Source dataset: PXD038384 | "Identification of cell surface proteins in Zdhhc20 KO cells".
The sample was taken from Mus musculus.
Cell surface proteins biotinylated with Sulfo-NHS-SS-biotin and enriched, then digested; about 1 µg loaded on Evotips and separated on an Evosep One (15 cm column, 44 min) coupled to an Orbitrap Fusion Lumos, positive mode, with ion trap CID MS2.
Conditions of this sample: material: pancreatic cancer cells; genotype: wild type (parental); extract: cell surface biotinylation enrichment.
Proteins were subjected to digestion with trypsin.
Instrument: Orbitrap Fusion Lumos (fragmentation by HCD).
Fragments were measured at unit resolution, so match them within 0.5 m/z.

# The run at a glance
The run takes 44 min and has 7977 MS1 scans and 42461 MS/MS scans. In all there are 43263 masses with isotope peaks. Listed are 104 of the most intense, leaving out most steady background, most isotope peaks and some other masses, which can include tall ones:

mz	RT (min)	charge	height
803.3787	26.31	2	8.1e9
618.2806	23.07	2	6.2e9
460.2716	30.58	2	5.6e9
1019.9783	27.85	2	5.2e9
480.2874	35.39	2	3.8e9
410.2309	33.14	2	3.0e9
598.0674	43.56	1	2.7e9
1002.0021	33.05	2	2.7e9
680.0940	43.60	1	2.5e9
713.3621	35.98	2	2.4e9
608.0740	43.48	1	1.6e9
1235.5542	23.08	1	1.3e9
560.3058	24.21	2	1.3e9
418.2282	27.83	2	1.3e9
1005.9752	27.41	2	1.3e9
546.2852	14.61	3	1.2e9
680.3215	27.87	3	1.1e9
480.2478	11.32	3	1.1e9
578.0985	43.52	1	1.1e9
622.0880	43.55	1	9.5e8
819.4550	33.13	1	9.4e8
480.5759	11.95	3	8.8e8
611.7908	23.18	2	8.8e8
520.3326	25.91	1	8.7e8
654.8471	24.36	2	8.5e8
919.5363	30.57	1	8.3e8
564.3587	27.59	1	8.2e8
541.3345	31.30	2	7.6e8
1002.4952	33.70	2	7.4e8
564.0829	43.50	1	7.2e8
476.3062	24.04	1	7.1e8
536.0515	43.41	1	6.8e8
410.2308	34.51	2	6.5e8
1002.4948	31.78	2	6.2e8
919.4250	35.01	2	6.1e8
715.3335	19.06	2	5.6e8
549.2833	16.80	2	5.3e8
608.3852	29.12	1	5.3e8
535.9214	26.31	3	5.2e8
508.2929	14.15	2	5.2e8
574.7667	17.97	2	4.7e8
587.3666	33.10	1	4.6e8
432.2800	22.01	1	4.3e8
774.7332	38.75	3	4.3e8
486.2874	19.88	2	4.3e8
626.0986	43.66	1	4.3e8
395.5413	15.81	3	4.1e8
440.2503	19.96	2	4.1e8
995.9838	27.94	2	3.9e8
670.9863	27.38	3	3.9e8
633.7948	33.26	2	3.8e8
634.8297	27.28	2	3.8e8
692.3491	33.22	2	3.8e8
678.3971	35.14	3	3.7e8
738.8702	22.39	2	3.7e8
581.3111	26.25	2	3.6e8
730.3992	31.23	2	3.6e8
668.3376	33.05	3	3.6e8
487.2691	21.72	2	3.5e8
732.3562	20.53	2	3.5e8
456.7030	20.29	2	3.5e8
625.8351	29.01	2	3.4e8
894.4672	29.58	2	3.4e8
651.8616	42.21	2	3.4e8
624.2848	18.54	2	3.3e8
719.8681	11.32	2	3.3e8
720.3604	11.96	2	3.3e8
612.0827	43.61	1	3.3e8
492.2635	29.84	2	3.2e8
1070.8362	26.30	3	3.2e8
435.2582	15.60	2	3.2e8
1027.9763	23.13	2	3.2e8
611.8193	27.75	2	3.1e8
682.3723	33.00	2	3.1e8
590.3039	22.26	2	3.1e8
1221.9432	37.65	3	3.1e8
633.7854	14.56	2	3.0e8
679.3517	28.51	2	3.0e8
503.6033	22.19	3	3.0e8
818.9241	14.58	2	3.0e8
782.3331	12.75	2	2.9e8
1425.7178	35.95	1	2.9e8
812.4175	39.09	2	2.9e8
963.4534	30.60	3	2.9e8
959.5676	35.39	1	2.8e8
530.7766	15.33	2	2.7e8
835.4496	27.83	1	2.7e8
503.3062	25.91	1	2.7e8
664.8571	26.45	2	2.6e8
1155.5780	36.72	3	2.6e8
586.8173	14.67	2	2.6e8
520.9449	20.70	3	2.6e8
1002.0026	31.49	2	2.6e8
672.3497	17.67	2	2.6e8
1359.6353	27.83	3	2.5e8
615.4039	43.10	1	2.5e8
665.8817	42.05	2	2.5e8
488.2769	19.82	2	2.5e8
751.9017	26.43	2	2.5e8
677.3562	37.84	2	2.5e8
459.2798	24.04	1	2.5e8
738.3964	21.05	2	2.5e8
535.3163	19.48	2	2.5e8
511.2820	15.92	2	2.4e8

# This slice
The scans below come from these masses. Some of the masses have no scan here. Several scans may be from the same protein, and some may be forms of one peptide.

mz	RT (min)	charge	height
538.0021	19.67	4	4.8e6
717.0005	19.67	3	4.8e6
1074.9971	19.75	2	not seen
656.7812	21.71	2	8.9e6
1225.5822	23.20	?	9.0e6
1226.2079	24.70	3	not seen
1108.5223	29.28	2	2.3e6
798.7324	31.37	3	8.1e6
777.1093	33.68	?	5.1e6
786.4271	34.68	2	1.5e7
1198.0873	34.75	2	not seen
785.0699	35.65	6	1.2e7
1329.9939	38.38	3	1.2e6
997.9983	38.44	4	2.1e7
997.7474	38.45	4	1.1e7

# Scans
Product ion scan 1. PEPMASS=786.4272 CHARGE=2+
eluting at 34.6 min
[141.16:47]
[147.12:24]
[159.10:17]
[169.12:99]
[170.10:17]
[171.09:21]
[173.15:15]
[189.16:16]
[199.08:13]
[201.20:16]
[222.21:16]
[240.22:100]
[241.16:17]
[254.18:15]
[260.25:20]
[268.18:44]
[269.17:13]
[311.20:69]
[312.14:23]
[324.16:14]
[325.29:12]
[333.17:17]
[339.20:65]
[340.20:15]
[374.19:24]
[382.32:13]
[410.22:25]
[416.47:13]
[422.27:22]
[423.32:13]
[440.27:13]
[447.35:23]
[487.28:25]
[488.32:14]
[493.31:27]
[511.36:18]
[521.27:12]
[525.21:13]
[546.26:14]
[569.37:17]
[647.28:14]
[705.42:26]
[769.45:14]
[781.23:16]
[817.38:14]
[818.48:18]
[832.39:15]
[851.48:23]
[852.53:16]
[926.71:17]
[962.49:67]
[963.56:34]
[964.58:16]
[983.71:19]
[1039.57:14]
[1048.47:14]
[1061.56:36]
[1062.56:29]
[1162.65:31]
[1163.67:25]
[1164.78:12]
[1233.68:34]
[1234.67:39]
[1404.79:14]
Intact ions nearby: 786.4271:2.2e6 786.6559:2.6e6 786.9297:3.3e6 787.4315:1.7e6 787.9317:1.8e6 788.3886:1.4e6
Call: APAVATVGSICDLNLK
How sure: 0.99
Close rivals: -
Protein: Filamin-B (Flnb, Q80X90)
Peaks accounted for:
| m/z | ion |
|---|---|
| 240.22 | b3 |
| 169.12 | b2 |
| 311.20 | a4 |
| 962.49 | y9 |
| 339.20 | b4 |
| 141.16 | a2 |
| 1061.56 | y10 |
| 963.56 | y9 isotope |
| 1233.68 | y12 |
| 1162.65 | y11 |
| 1062.56 | y10 isotope |
| 493.31 | b6-H2O |
| 705.42 | y6 |
| 487.28 | y4 |
| 1163.67 | y11 isotope |
| 410.22 | b5 |
| 147.12 | y1 |
| 374.19 | y3 |
| 260.25 | y2 |
| 511.36 | b6 |
| 818.48 | y7 |
| 222.21 | b3-H2O |
| 382.32 | a5 |

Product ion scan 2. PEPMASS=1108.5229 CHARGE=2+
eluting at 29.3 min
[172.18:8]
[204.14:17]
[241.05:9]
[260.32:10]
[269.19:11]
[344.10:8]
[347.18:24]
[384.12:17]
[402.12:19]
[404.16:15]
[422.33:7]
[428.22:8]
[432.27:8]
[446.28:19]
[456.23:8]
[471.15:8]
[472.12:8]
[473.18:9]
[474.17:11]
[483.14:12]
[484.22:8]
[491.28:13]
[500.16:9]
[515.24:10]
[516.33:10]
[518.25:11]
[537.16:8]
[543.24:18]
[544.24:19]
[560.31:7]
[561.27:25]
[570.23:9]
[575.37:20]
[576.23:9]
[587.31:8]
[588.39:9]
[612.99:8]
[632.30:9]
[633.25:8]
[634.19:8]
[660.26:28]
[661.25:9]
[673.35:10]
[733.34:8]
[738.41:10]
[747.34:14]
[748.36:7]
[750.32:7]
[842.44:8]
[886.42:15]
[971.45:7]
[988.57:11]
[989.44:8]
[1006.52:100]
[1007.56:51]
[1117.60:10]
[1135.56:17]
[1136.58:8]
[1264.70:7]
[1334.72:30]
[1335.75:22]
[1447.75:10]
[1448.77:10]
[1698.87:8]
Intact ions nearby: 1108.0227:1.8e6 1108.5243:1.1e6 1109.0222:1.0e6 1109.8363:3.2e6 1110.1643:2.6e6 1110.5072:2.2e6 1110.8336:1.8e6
Call: NGSCGVSYIAQEPGNYEVSIK picked at isotope +1
How sure: 0.98
Close rivals: -
Protein: Filamin-B (Flnb, Q80X90)
Peaks accounted for:
| m/z | ion |
|---|---|
| 1006.52 | y9 |
| 1007.56 | y9 isotope |
| 1334.72 | y12 |
| 347.18 | y3 |
| 1335.75 | y12 isotope |
| 575.37 | y5 |
| 402.12 | b5-NH3 |
| 446.28 | y4 |
| 1135.56 | y10 |
| 988.57 | y9-H2O |
| 518.25 | b6 |
| 1117.60 | y10-H2O |
| 738.41 | y6 |
| 1447.75 | y13 |
| 260.32 | y2 |
| 1448.77 | y13 isotope |
| 576.23 | y5 isotope |
| 500.16 | b6-H2O |
| 241.05 | b3-H2O |
| 632.30 | y11++ |
| 428.22 | y4-H2O |
| 1136.58 | y10 isotope |
| 587.31 | b7-H2O |
| 344.10 | b4-H2O |
| 172.18 | b2 |
| 750.32 | b8-H2O |

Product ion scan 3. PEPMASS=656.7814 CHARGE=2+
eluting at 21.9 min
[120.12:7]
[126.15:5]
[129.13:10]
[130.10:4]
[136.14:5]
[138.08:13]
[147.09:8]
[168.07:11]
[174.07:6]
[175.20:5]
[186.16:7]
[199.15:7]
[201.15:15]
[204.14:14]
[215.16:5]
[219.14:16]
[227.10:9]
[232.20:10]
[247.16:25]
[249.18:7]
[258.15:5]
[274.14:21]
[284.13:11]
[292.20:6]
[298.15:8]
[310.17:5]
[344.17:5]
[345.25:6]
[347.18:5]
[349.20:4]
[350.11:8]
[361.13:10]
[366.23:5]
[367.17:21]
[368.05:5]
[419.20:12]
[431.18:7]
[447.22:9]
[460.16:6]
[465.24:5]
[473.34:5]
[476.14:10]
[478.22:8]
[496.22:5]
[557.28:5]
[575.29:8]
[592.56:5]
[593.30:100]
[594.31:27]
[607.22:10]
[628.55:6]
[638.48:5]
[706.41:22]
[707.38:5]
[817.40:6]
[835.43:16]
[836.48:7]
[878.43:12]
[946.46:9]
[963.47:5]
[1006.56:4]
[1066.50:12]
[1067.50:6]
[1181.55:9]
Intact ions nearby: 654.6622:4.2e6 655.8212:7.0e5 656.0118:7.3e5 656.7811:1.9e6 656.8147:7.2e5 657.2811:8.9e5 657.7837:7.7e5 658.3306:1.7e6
Call: MDCQEIPEGYK
How sure: 0.99
Close rivals: -
Protein: Filamin-B (Flnb, Q80X90)
Peaks accounted for:
| m/z | ion |
|---|---|
| 593.30 | y5 |
| 594.31 | y5 isotope |
| 247.16 | b2 |
| 706.41 | y6 |
| 367.17 | y3 |
| 835.43 | y7 |
| 219.14 | a2 |
| 1066.50 | y9 |
| 129.13 | y1-H2O |
| 607.22 | b5 |
| 1181.55 | y10 |
| 946.46 | b8 or y8-NH3 |
| 350.11 | b3 |
| 575.29 | y5-H2O |
| 478.22 | b4 |
| 147.09 | y1 |
| 836.48 | y7 isotope |
| 460.16 | b4-H2O |
| 1067.50 | y9 isotope |
| 292.20 | y2-H2O |
| 368.05 | y3 isotope |
| 496.22 | y4 |
| 136.14 | Y immonium |
| 963.47 | y8 |
| 310.17 | y2 |
| 707.38 | y6 isotope |
| 349.20 | y3-H2O |

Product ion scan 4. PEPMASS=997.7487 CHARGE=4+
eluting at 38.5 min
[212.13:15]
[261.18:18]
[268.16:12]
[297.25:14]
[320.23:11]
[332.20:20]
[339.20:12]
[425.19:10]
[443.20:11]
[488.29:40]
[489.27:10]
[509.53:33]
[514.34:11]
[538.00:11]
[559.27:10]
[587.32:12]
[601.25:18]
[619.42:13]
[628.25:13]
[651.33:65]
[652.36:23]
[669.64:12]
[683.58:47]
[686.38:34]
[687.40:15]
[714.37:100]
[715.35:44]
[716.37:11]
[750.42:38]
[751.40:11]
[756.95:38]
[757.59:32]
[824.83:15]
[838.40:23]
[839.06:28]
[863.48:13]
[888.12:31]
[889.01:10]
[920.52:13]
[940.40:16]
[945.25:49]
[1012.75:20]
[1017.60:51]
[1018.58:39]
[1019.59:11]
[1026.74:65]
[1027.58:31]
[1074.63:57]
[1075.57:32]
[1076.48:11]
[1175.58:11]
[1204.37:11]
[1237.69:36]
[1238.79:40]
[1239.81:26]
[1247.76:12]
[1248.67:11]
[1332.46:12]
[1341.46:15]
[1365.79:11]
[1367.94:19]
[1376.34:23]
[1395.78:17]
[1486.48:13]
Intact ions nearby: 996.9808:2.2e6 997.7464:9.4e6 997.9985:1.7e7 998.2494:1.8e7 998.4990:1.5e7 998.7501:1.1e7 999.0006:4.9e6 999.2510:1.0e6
Call: YRGSHIPESPLQFYVNYPNSGSVSAYGPGLVYGVANK
How sure: 0.99
Close rivals: -
Protein: Filamin-B (Flnb, Q80X90)
Peaks accounted for:
| m/z | ion |
|---|---|
| 714.37 | b6 |
| 1026.74 | b17++ |
| 651.33 | y6 |
| 1074.63 | y11 |
| 1017.60 | y10 |
| 945.25 | b16++ |
| 683.58 | b12++ |
| 715.35 | b6 isotope |
| 488.29 | y5 |
| 1238.79 | y24++ |
| 1018.58 | y10 isotope |
| 750.42 | y7 |
| 756.95 | b13++ |
| 1237.69 | y12 or b11 |
| 686.38 | a6 |
| 509.53 | y10++ |
| 1075.57 | y11 isotope |
| 888.12 | b15++ |
| 1376.34 | y26++ or b25++ |
| 652.36 | y6 isotope |
| 838.40 | b14++ |
| 332.20 | y3 |
| 601.25 | b5 |
| 261.18 | y2 |
| 1395.78 | y14 |
| 940.40 | b8 |
| 863.48 | y8 |
| 619.42 | b11++ or y12++ |
| 1486.48 | b27++ |
| 920.52 | y9 |
| 1247.76 | b22++ |
| 1175.58 | b20++ |
| 751.40 | y7 isotope |
| 1365.79 | b12 |
| 1204.37 | b21++ |
| 538.00 | y11++ |
| 514.34 | b9++ |
| 320.23 | b2 |
| 489.27 | y5 isotope |

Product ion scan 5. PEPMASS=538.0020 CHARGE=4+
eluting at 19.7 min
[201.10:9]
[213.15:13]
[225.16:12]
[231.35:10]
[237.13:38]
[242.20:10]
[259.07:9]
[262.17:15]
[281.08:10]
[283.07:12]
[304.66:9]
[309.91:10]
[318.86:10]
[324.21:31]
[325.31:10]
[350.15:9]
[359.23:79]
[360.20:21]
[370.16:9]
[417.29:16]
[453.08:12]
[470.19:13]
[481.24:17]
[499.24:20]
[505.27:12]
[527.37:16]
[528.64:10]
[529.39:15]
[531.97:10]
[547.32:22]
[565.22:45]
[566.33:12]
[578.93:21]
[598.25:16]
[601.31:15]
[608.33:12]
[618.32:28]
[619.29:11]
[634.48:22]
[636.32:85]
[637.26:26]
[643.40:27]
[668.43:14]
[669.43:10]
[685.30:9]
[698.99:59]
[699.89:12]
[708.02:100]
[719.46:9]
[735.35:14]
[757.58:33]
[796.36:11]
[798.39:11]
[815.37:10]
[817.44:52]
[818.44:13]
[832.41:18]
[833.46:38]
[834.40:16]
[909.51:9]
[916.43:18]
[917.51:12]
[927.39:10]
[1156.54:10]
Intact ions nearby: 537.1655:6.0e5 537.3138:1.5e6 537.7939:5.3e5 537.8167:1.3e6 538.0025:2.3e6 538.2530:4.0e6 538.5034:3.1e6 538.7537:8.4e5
Call: VHSPSGAVEECHVSELEPDK
How sure: 0.99
Close rivals: -
Protein: Filamin-B (Flnb, Q80X90)
Peaks accounted for:
| m/z | ion |
|---|---|
| 708.02 | y12++ |
| 636.32 | b7 |
| 359.23 | y3 |
| 698.99 | y12-H2O++ |
| 817.44 | y7 |
| 565.22 | b6 |
| 237.13 | b2 |
| 757.58 | y13++ |
| 324.21 | b3 |
| 618.32 | b7-H2O |
| 643.40 | y11++ |
| 637.26 | b7 isotope |
| 360.20 | y3 isotope |
| 578.93 | y10++ |
| 916.43 | y8 |
| 527.37 | y9++ |
| 262.17 | y2 |
| 601.31 | y5 |
| 735.35 | b8 |
| 470.19 | y4-H2O |
| 818.44 | y7 isotope |
| 566.33 | b6 isotope |
| 917.51 | y8 isotope |
| 608.33 | a7 or b12-H2O++ |
| 619.29 | b7-H2O isotope |
| 1156.54 | y10 |
| 318.86 | b7++ |

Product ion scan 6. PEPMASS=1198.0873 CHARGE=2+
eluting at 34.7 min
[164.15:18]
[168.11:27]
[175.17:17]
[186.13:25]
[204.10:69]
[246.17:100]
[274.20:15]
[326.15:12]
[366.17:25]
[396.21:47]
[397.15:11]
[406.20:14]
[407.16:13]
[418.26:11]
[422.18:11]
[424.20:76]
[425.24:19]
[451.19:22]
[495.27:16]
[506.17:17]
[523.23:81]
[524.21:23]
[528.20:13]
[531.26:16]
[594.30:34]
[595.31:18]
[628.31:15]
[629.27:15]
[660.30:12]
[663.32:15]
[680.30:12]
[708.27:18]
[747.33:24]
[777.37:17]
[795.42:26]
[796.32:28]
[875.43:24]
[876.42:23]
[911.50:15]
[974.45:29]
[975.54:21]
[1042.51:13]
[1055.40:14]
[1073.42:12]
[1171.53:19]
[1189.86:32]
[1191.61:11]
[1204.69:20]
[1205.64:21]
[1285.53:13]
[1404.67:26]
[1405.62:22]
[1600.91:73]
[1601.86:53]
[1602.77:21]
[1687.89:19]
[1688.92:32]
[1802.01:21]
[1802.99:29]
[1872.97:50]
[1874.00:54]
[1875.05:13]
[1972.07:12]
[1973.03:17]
Call: N[+0.9840]GNHVANSPVSIMVVQSEIGDAR
How sure: 0.55
Close rivals: NGN[+0.9840]HVANSPVSIMVVQSEIGDAR, probability 0.35
Too few site-determining ions to place the modification firmly.
Protein: Filamin-B (Flnb, Q80X90)
Peaks accounted for, taking the likeliest candidate:
| m/z | ion |
|---|---|
| 246.17 | y2 |
| 523.23 | b5 |
| 424.20 | b4 |
| 1600.91 | y15 |
| 1874.00 | y18 isotope |
| 1601.86 | y15 isotope |
| 1872.97 | y18 |
| 396.21 | a4 |
| 594.30 | b6 |
| 974.45 | b10-NH3 or y9 |
| 795.42 | b8 |
| 1404.67 | y13 or b14-NH3 |
| 875.43 | y8 |
| 747.33 | y7 |
| 524.21 | b5 isotope |
| 1802.01 | y17 |
| 1204.69 | y11 |
| 425.24 | b4 isotope |
| 1687.89 | y16 |
| 708.27 | b7 |
| 506.17 | b5-NH3 |
| 777.37 | b8-H2O |
| 175.17 | y1 |
| 1973.03 | y19 isotope |
| 495.27 | a5 |
| 531.26 | y5 |
| 406.20 | b4-H2O |
| 660.30 | y6 |
| 1972.07 | y19 |
| 680.30 | a7 |
| 418.26 | y4 |
| 1191.61 | b12 |

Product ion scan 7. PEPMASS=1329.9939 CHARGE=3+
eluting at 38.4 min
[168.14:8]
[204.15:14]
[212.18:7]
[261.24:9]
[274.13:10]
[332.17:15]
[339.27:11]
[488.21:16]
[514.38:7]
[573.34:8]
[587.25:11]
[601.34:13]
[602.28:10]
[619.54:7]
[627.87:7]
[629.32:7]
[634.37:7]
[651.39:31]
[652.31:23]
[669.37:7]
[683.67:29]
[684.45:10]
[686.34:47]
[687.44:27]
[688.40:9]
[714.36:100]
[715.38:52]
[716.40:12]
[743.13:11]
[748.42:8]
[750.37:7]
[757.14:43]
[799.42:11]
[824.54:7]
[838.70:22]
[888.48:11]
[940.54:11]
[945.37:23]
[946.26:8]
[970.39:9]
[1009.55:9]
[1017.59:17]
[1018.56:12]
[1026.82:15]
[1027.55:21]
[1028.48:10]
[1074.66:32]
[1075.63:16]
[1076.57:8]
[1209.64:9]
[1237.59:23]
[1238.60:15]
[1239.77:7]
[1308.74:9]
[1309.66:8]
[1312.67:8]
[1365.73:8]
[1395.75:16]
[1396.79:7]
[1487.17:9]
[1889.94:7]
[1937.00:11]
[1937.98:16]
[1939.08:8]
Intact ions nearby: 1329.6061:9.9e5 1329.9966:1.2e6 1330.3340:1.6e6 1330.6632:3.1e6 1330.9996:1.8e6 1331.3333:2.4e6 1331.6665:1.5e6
The same neutral mass as scan 4, in a different charge state and at about the same time. Recurring here: scan 4's y2, y3, y5, y6, y7, y10, y11 and y14.
Call: YRGSHIPESPLQFYVNYPNSGSVSAYGPGLVYGVANK
How sure: 0.99
Close rivals: -
Protein: Filamin-B (Flnb, Q80X90)
Peaks accounted for:
| m/z | ion |
|---|---|
| 714.36 | b6 |
| 715.38 | b6 isotope |
| 686.34 | a6 |
| 757.14 | b13++ |
| 1074.66 | y11 |
| 651.39 | y6 |
| 683.67 | b12++ |
| 1237.59 | y12 or b11 |
| 838.70 | b14++ |
| 1027.55 | b9 |
| 1017.59 | y10 |
| 1075.63 | y11 isotope |
| 488.21 | y5 |
| 1395.75 | y14 |
| 332.17 | y3 |
| 1026.82 | b17++ |
| 601.34 | b5 |
| 1018.56 | y10 isotope |
| 940.54 | b8 |
| 1937.00 | y20 |
| 1028.48 | b9 isotope |
| 1009.55 | b9-H2O |
| 261.24 | y2 |
| 1209.64 | a11 |
| 1308.74 | y13 |
| 573.34 | a5 |
| 1365.73 | b12 |
| 1309.66 | y13 isotope |
| 1396.79 | y14 isotope |
| 634.37 | y6-NH3 |
| 750.37 | y7 |
| 514.38 | b9++ |

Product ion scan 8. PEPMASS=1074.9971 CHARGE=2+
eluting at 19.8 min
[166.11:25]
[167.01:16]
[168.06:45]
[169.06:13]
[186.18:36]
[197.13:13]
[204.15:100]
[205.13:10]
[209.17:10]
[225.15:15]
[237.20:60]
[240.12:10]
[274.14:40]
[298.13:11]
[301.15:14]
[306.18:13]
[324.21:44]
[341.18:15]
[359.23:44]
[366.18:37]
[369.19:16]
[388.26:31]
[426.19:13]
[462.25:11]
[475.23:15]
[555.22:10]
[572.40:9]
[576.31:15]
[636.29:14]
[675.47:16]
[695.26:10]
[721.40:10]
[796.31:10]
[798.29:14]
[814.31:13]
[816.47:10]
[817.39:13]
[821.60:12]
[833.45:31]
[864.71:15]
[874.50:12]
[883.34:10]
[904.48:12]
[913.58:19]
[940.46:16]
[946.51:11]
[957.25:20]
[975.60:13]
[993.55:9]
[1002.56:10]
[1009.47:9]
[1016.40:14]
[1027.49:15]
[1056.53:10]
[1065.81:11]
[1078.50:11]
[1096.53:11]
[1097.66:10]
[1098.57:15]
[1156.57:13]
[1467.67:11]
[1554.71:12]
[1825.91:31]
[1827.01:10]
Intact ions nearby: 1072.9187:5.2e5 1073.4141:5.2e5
The same neutral mass as scan 5, in a different charge state and at about the same time. The peaks in common include that scan's b2, b3, b7, y3, y7 and y10.
Call: VHSPSGAVEECHVSELEPDK
How sure: 0.90
Close rivals: -
Protein: Filamin-B (Flnb, Q80X90)
Peaks accounted for:
| m/z | ion |
|---|---|
| 237.20 | b2 |
| 359.23 | y3 |
| 324.21 | b3 |
| 1825.91 | y17 |
| 957.25 | y18++ |
| 913.58 | y17++ |
| 341.18 | y3-H2O |
| 636.29 | b7 |
| 1156.57 | y10 |
| 975.60 | b10-H2O |
| 306.18 | b3-H2O |
| 817.39 | y7 |
| 821.60 | y15++ |
| 904.48 | y17-H2O++ |
| 1078.50 | b11-H2O |
| 1096.53 | b11 |
| 209.17 | a2 |
| 1827.01 | y17 isotope |
| 993.55 | b10 |

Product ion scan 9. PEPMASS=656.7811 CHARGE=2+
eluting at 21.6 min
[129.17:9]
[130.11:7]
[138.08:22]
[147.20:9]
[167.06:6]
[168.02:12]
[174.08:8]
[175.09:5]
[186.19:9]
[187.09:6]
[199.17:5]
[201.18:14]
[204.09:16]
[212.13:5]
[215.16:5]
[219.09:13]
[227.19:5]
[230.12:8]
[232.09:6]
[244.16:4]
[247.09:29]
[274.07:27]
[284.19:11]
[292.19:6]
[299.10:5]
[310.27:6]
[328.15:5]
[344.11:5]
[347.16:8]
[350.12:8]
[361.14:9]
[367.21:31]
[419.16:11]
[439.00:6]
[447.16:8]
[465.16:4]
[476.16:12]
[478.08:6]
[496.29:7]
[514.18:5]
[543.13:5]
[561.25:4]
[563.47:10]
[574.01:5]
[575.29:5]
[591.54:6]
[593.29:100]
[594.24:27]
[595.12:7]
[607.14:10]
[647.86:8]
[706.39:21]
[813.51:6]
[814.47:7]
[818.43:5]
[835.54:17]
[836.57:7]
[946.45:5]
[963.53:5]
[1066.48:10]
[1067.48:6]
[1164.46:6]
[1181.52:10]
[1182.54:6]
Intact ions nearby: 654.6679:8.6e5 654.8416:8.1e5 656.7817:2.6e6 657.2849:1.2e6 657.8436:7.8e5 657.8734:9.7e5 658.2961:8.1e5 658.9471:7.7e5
Same precursor as scan 3 and at about the same time. Recurring here: scan 3's y3, y4, y5, y6, y7, y8, y9 and y10.
Call: MDCQEIPEGYK
How sure: 0.99
Close rivals: -
Protein: Filamin-B (Flnb, Q80X90)
Peaks accounted for:
| m/z | ion |
|---|---|
| 593.29 | y5 |
| 367.21 | y3 |
| 247.09 | b2 |
| 594.24 | y5 isotope |
| 706.39 | y6 |
| 835.54 | y7 |
| 219.09 | a2 |
| 607.14 | b5 |
| 1066.48 | y9 |
| 1181.52 | y10 |
| 129.17 | y1-H2O |
| 147.20 | y1 |
| 647.86 | parent-H2O++ |
| 350.12 | b3 |
| 836.57 | y7 isotope |
| 496.29 | y4 |
| 292.19 | y2-H2O |
| 478.08 | b4 |
| 1164.46 | y10-NH3 |
| 310.27 | y2 |
| 1067.48 | y9 isotope |
| 1182.54 | y10 isotope |
| 575.29 | y5-H2O |
| 818.43 | y7-NH3 |
| 963.53 | y8 |

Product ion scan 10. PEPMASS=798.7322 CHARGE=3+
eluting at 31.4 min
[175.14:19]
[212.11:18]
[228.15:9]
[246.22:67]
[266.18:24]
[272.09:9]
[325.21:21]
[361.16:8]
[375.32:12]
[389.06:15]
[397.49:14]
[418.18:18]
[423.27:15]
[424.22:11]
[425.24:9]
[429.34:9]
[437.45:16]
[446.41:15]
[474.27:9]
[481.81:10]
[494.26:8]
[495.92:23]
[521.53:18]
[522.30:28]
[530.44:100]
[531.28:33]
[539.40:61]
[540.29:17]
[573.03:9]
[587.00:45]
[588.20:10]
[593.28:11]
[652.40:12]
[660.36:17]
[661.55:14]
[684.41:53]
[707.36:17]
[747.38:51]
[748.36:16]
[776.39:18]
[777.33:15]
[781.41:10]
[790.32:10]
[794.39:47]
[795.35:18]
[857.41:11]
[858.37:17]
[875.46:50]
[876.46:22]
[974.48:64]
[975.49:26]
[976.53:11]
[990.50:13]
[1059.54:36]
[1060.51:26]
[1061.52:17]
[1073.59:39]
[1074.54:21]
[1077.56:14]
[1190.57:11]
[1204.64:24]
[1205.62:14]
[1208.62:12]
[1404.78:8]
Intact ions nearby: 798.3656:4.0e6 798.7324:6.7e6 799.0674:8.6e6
Call: NGNHVANSPVSIMVVQSEIGDAR
How sure: 0.99
Close rivals: -
Protein: Filamin-B (Flnb, Q80X90)
Peaks accounted for:
| m/z | ion |
|---|---|
| 530.44 | b11-H2O++ |
| 246.22 | y2 |
| 974.48 | y9 |
| 539.40 | b11++ |
| 747.38 | y7 |
| 875.46 | y8 |
| 794.39 | b8 |
| 587.00 | b12-H2O++ |
| 1073.59 | y10 |
| 1059.54 | b11-H2O |
| 531.28 | y5 |
| 522.30 | b5 |
| 975.49 | y9 isotope |
| 1060.51 | b11-H2O isotope |
| 1204.64 | y11 |
| 266.18 | y5++ |
| 495.92 | b10++ |
| 876.46 | y8 isotope |
| 1074.54 | y10 isotope |
| 175.14 | y1 |
| 776.39 | b8-H2O |
| 212.11 | b4++ |
| 418.18 | y4 |
| 795.35 | b8 isotope |
| 660.36 | y6 |
| 707.36 | b7 |
| 748.36 | y7 isotope |
| 446.41 | b9++ |
| 423.27 | b4 |
| 1077.56 | b11 |
| 1205.62 | y11 isotope |
| 990.50 | b10 |
| 652.40 | b13-H2O++ |
| 857.41 | y8-H2O |
| 1190.57 | b12 |
| 593.28 | b6 |
| 228.15 | y2-H2O |
| 494.26 | a5 |
| 361.16 | y3 |
| 1404.78 | y13 |

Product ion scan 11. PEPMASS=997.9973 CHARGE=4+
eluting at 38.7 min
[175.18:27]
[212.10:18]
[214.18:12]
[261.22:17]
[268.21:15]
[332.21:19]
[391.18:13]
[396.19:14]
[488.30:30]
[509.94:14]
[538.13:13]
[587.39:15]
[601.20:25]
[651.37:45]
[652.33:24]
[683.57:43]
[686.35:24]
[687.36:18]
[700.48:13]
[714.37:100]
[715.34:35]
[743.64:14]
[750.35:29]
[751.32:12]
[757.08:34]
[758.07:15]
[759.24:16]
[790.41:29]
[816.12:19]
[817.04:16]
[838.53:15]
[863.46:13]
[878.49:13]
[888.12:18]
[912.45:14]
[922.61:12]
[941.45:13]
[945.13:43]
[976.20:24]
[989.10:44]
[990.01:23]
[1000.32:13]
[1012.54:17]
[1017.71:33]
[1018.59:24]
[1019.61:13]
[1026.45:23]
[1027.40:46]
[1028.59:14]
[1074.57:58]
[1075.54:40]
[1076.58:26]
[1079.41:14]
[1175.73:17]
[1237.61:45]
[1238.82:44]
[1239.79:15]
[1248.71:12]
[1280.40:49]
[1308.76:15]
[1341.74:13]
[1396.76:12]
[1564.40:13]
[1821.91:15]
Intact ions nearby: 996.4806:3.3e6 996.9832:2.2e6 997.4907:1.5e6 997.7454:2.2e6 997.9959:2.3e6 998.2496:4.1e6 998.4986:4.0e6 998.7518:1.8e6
Call: YRGSHIPESPLQFYVNYPNSGSVSAYGPGLVYGVANK picked at isotope +1
How sure: 0.80
Close rivals: -
Protein: Filamin-B (Flnb, Q80X90), if the peptide is right
Peaks accounted for:
| m/z | ion |
|---|---|
| 714.37 | b6 |
| 1074.57 | y11 |
| 1027.40 | b9 |
| 1237.61 | y12 or b11 |
| 651.37 | y6 |
| 683.57 | b12++ |
| 945.13 | b16++ |
| 1075.54 | y11 isotope |
| 715.34 | b6 isotope |
| 757.08 | b13++ |
| 488.30 | y5 |
| 750.35 | y7 |
| 601.20 | b5 |
| 686.35 | a6 |
| 652.33 | y6 isotope |
| 1026.45 | b17++ |
| 332.21 | y3 |
| 888.12 | b15++ |
| 1175.73 | b20++ or y33+++ |
| 261.22 | y2 |
| 838.53 | b14++ |
| 1821.91 | y19-H2O |
| 1308.76 | y13 |
| 1028.59 | b9 isotope |
| 863.46 | y8 |
| 751.32 | y7 isotope |

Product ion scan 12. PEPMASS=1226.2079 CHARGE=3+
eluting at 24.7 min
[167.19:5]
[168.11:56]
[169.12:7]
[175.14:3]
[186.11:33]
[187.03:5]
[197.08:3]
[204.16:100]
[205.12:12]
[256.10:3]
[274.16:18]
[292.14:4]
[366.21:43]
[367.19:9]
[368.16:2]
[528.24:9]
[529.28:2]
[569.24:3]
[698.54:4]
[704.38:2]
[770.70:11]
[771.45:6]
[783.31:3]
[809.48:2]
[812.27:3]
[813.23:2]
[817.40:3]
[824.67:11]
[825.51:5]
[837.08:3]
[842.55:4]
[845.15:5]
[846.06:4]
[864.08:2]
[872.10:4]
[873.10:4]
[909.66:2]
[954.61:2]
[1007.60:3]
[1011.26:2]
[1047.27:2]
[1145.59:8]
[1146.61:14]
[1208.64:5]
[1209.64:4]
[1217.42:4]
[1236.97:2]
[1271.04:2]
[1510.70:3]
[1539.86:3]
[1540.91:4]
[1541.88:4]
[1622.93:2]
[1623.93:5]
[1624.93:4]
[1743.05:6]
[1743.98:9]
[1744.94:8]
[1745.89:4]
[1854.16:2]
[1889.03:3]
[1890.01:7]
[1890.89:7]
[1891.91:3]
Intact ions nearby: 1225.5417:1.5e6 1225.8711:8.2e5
Call: unassigned

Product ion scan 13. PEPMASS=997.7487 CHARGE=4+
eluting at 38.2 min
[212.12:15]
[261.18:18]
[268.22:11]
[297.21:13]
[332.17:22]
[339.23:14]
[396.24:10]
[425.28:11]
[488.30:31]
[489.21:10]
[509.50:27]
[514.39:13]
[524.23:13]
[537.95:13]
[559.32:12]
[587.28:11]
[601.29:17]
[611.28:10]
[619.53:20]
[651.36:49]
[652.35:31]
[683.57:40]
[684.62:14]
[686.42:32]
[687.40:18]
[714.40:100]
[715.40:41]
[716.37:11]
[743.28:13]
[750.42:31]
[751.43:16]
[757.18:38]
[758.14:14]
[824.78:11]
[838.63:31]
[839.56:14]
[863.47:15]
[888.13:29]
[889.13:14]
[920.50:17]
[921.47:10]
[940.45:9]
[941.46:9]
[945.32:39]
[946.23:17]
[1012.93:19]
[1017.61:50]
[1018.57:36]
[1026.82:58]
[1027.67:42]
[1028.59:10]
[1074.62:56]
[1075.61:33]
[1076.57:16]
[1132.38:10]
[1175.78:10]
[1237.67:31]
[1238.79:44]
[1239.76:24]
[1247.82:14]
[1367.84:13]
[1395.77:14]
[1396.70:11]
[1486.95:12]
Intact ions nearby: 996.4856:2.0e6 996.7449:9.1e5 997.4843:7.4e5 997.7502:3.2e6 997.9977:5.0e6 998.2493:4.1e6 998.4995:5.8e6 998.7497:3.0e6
Same precursor as scan 4 and at about the same time. Recurring here: scan 4's y8, y9, y10, y10++, y11, y11++, y14 and y24++.
Call: YRGSHIPESPLQFYVNYPNSGSVSAYGPGLVYGVANK
How sure: 0.99
Close rivals: -
Protein: Filamin-B (Flnb, Q80X90)
Peaks accounted for:
| m/z | ion |
|---|---|
| 714.40 | b6 |
| 1026.82 | b17++ |
| 1074.62 | y11 |
| 1017.61 | y10 |
| 651.36 | y6 |
| 1238.79 | y24++ |
| 715.40 | b6 isotope |
| 683.57 | b12++ |
| 945.32 | b16++ |
| 757.18 | b13++ |
| 1018.57 | y10 isotope |
| 1075.61 | y11 isotope |
| 686.42 | a6 |
| 750.42 | y7 |
| 488.30 | y5 |
| 1237.67 | y12 or b11 |
| 838.63 | b14++ |
| 888.13 | b15++ |
| 509.50 | y10++ |
| 332.17 | y3 |
| 619.53 | b11++ or y12++ |
| 261.18 | y2 |
| 920.50 | y9 |
| 601.29 | b5 |
| 751.43 | y7 isotope |
| 863.47 | y8 |
| 1247.82 | b22++ |
| 1395.77 | y14 |
| 514.39 | b9++ |
| 537.95 | y11++ |
| 1396.70 | y14 isotope |
| 921.47 | y9 isotope |
| 489.21 | y5 isotope |
| 1132.38 | b19++ |
| 1175.78 | b20++ or y33+++ |
| 940.45 | b8 |

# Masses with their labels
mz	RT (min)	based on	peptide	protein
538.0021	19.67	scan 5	VHSPSGAVEECHVSELEPDK	Flnb
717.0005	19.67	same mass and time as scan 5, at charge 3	VHSPSGAVEECHVSELEPDK	Flnb
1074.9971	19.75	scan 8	VHSPSGAVEECHVSELEPDK	Flnb
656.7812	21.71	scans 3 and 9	MDCQEIPEGYK	Flnb
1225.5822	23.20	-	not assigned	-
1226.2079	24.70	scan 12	not assigned	-
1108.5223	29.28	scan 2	NGSCGVSYIAQEPGNYEVSIK picked at isotope +1	Flnb
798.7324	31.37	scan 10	NGNHVANSPVSIMVVQSEIGDAR	Flnb
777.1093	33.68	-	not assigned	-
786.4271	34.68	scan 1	APAVATVGSICDLNLK	Flnb
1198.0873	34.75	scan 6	N[+0.9840]GNHVANSPVSIMVVQSEIGDAR (site uncertain)	Flnb
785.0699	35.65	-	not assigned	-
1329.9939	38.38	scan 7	YRGSHIPESPLQFYVNYPNSGSVSAYGPGLVYGVANK	Flnb
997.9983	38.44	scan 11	YRGSHIPESPLQFYVNYPNSGSVSAYGPGLVYGVANK picked at isotope +1 (uncertain)	Flnb, if the peptide is right
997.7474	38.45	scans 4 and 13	YRGSHIPESPLQFYVNYPNSGSVSAYGPGLVYGVANK	Flnb

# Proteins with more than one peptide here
- Scans 1, 2, 3, 4, 5, 6, 7, 8, 9, 10 and 13: 6 peptides of Filamin-B (Flnb, Q80X90). These scans cover residues 1802-1838, 1981-2003, 2105-2120, 2245-2265, 2323-2342 and 2429-2439 of its 2602 residues. Scan 11 may belong here too.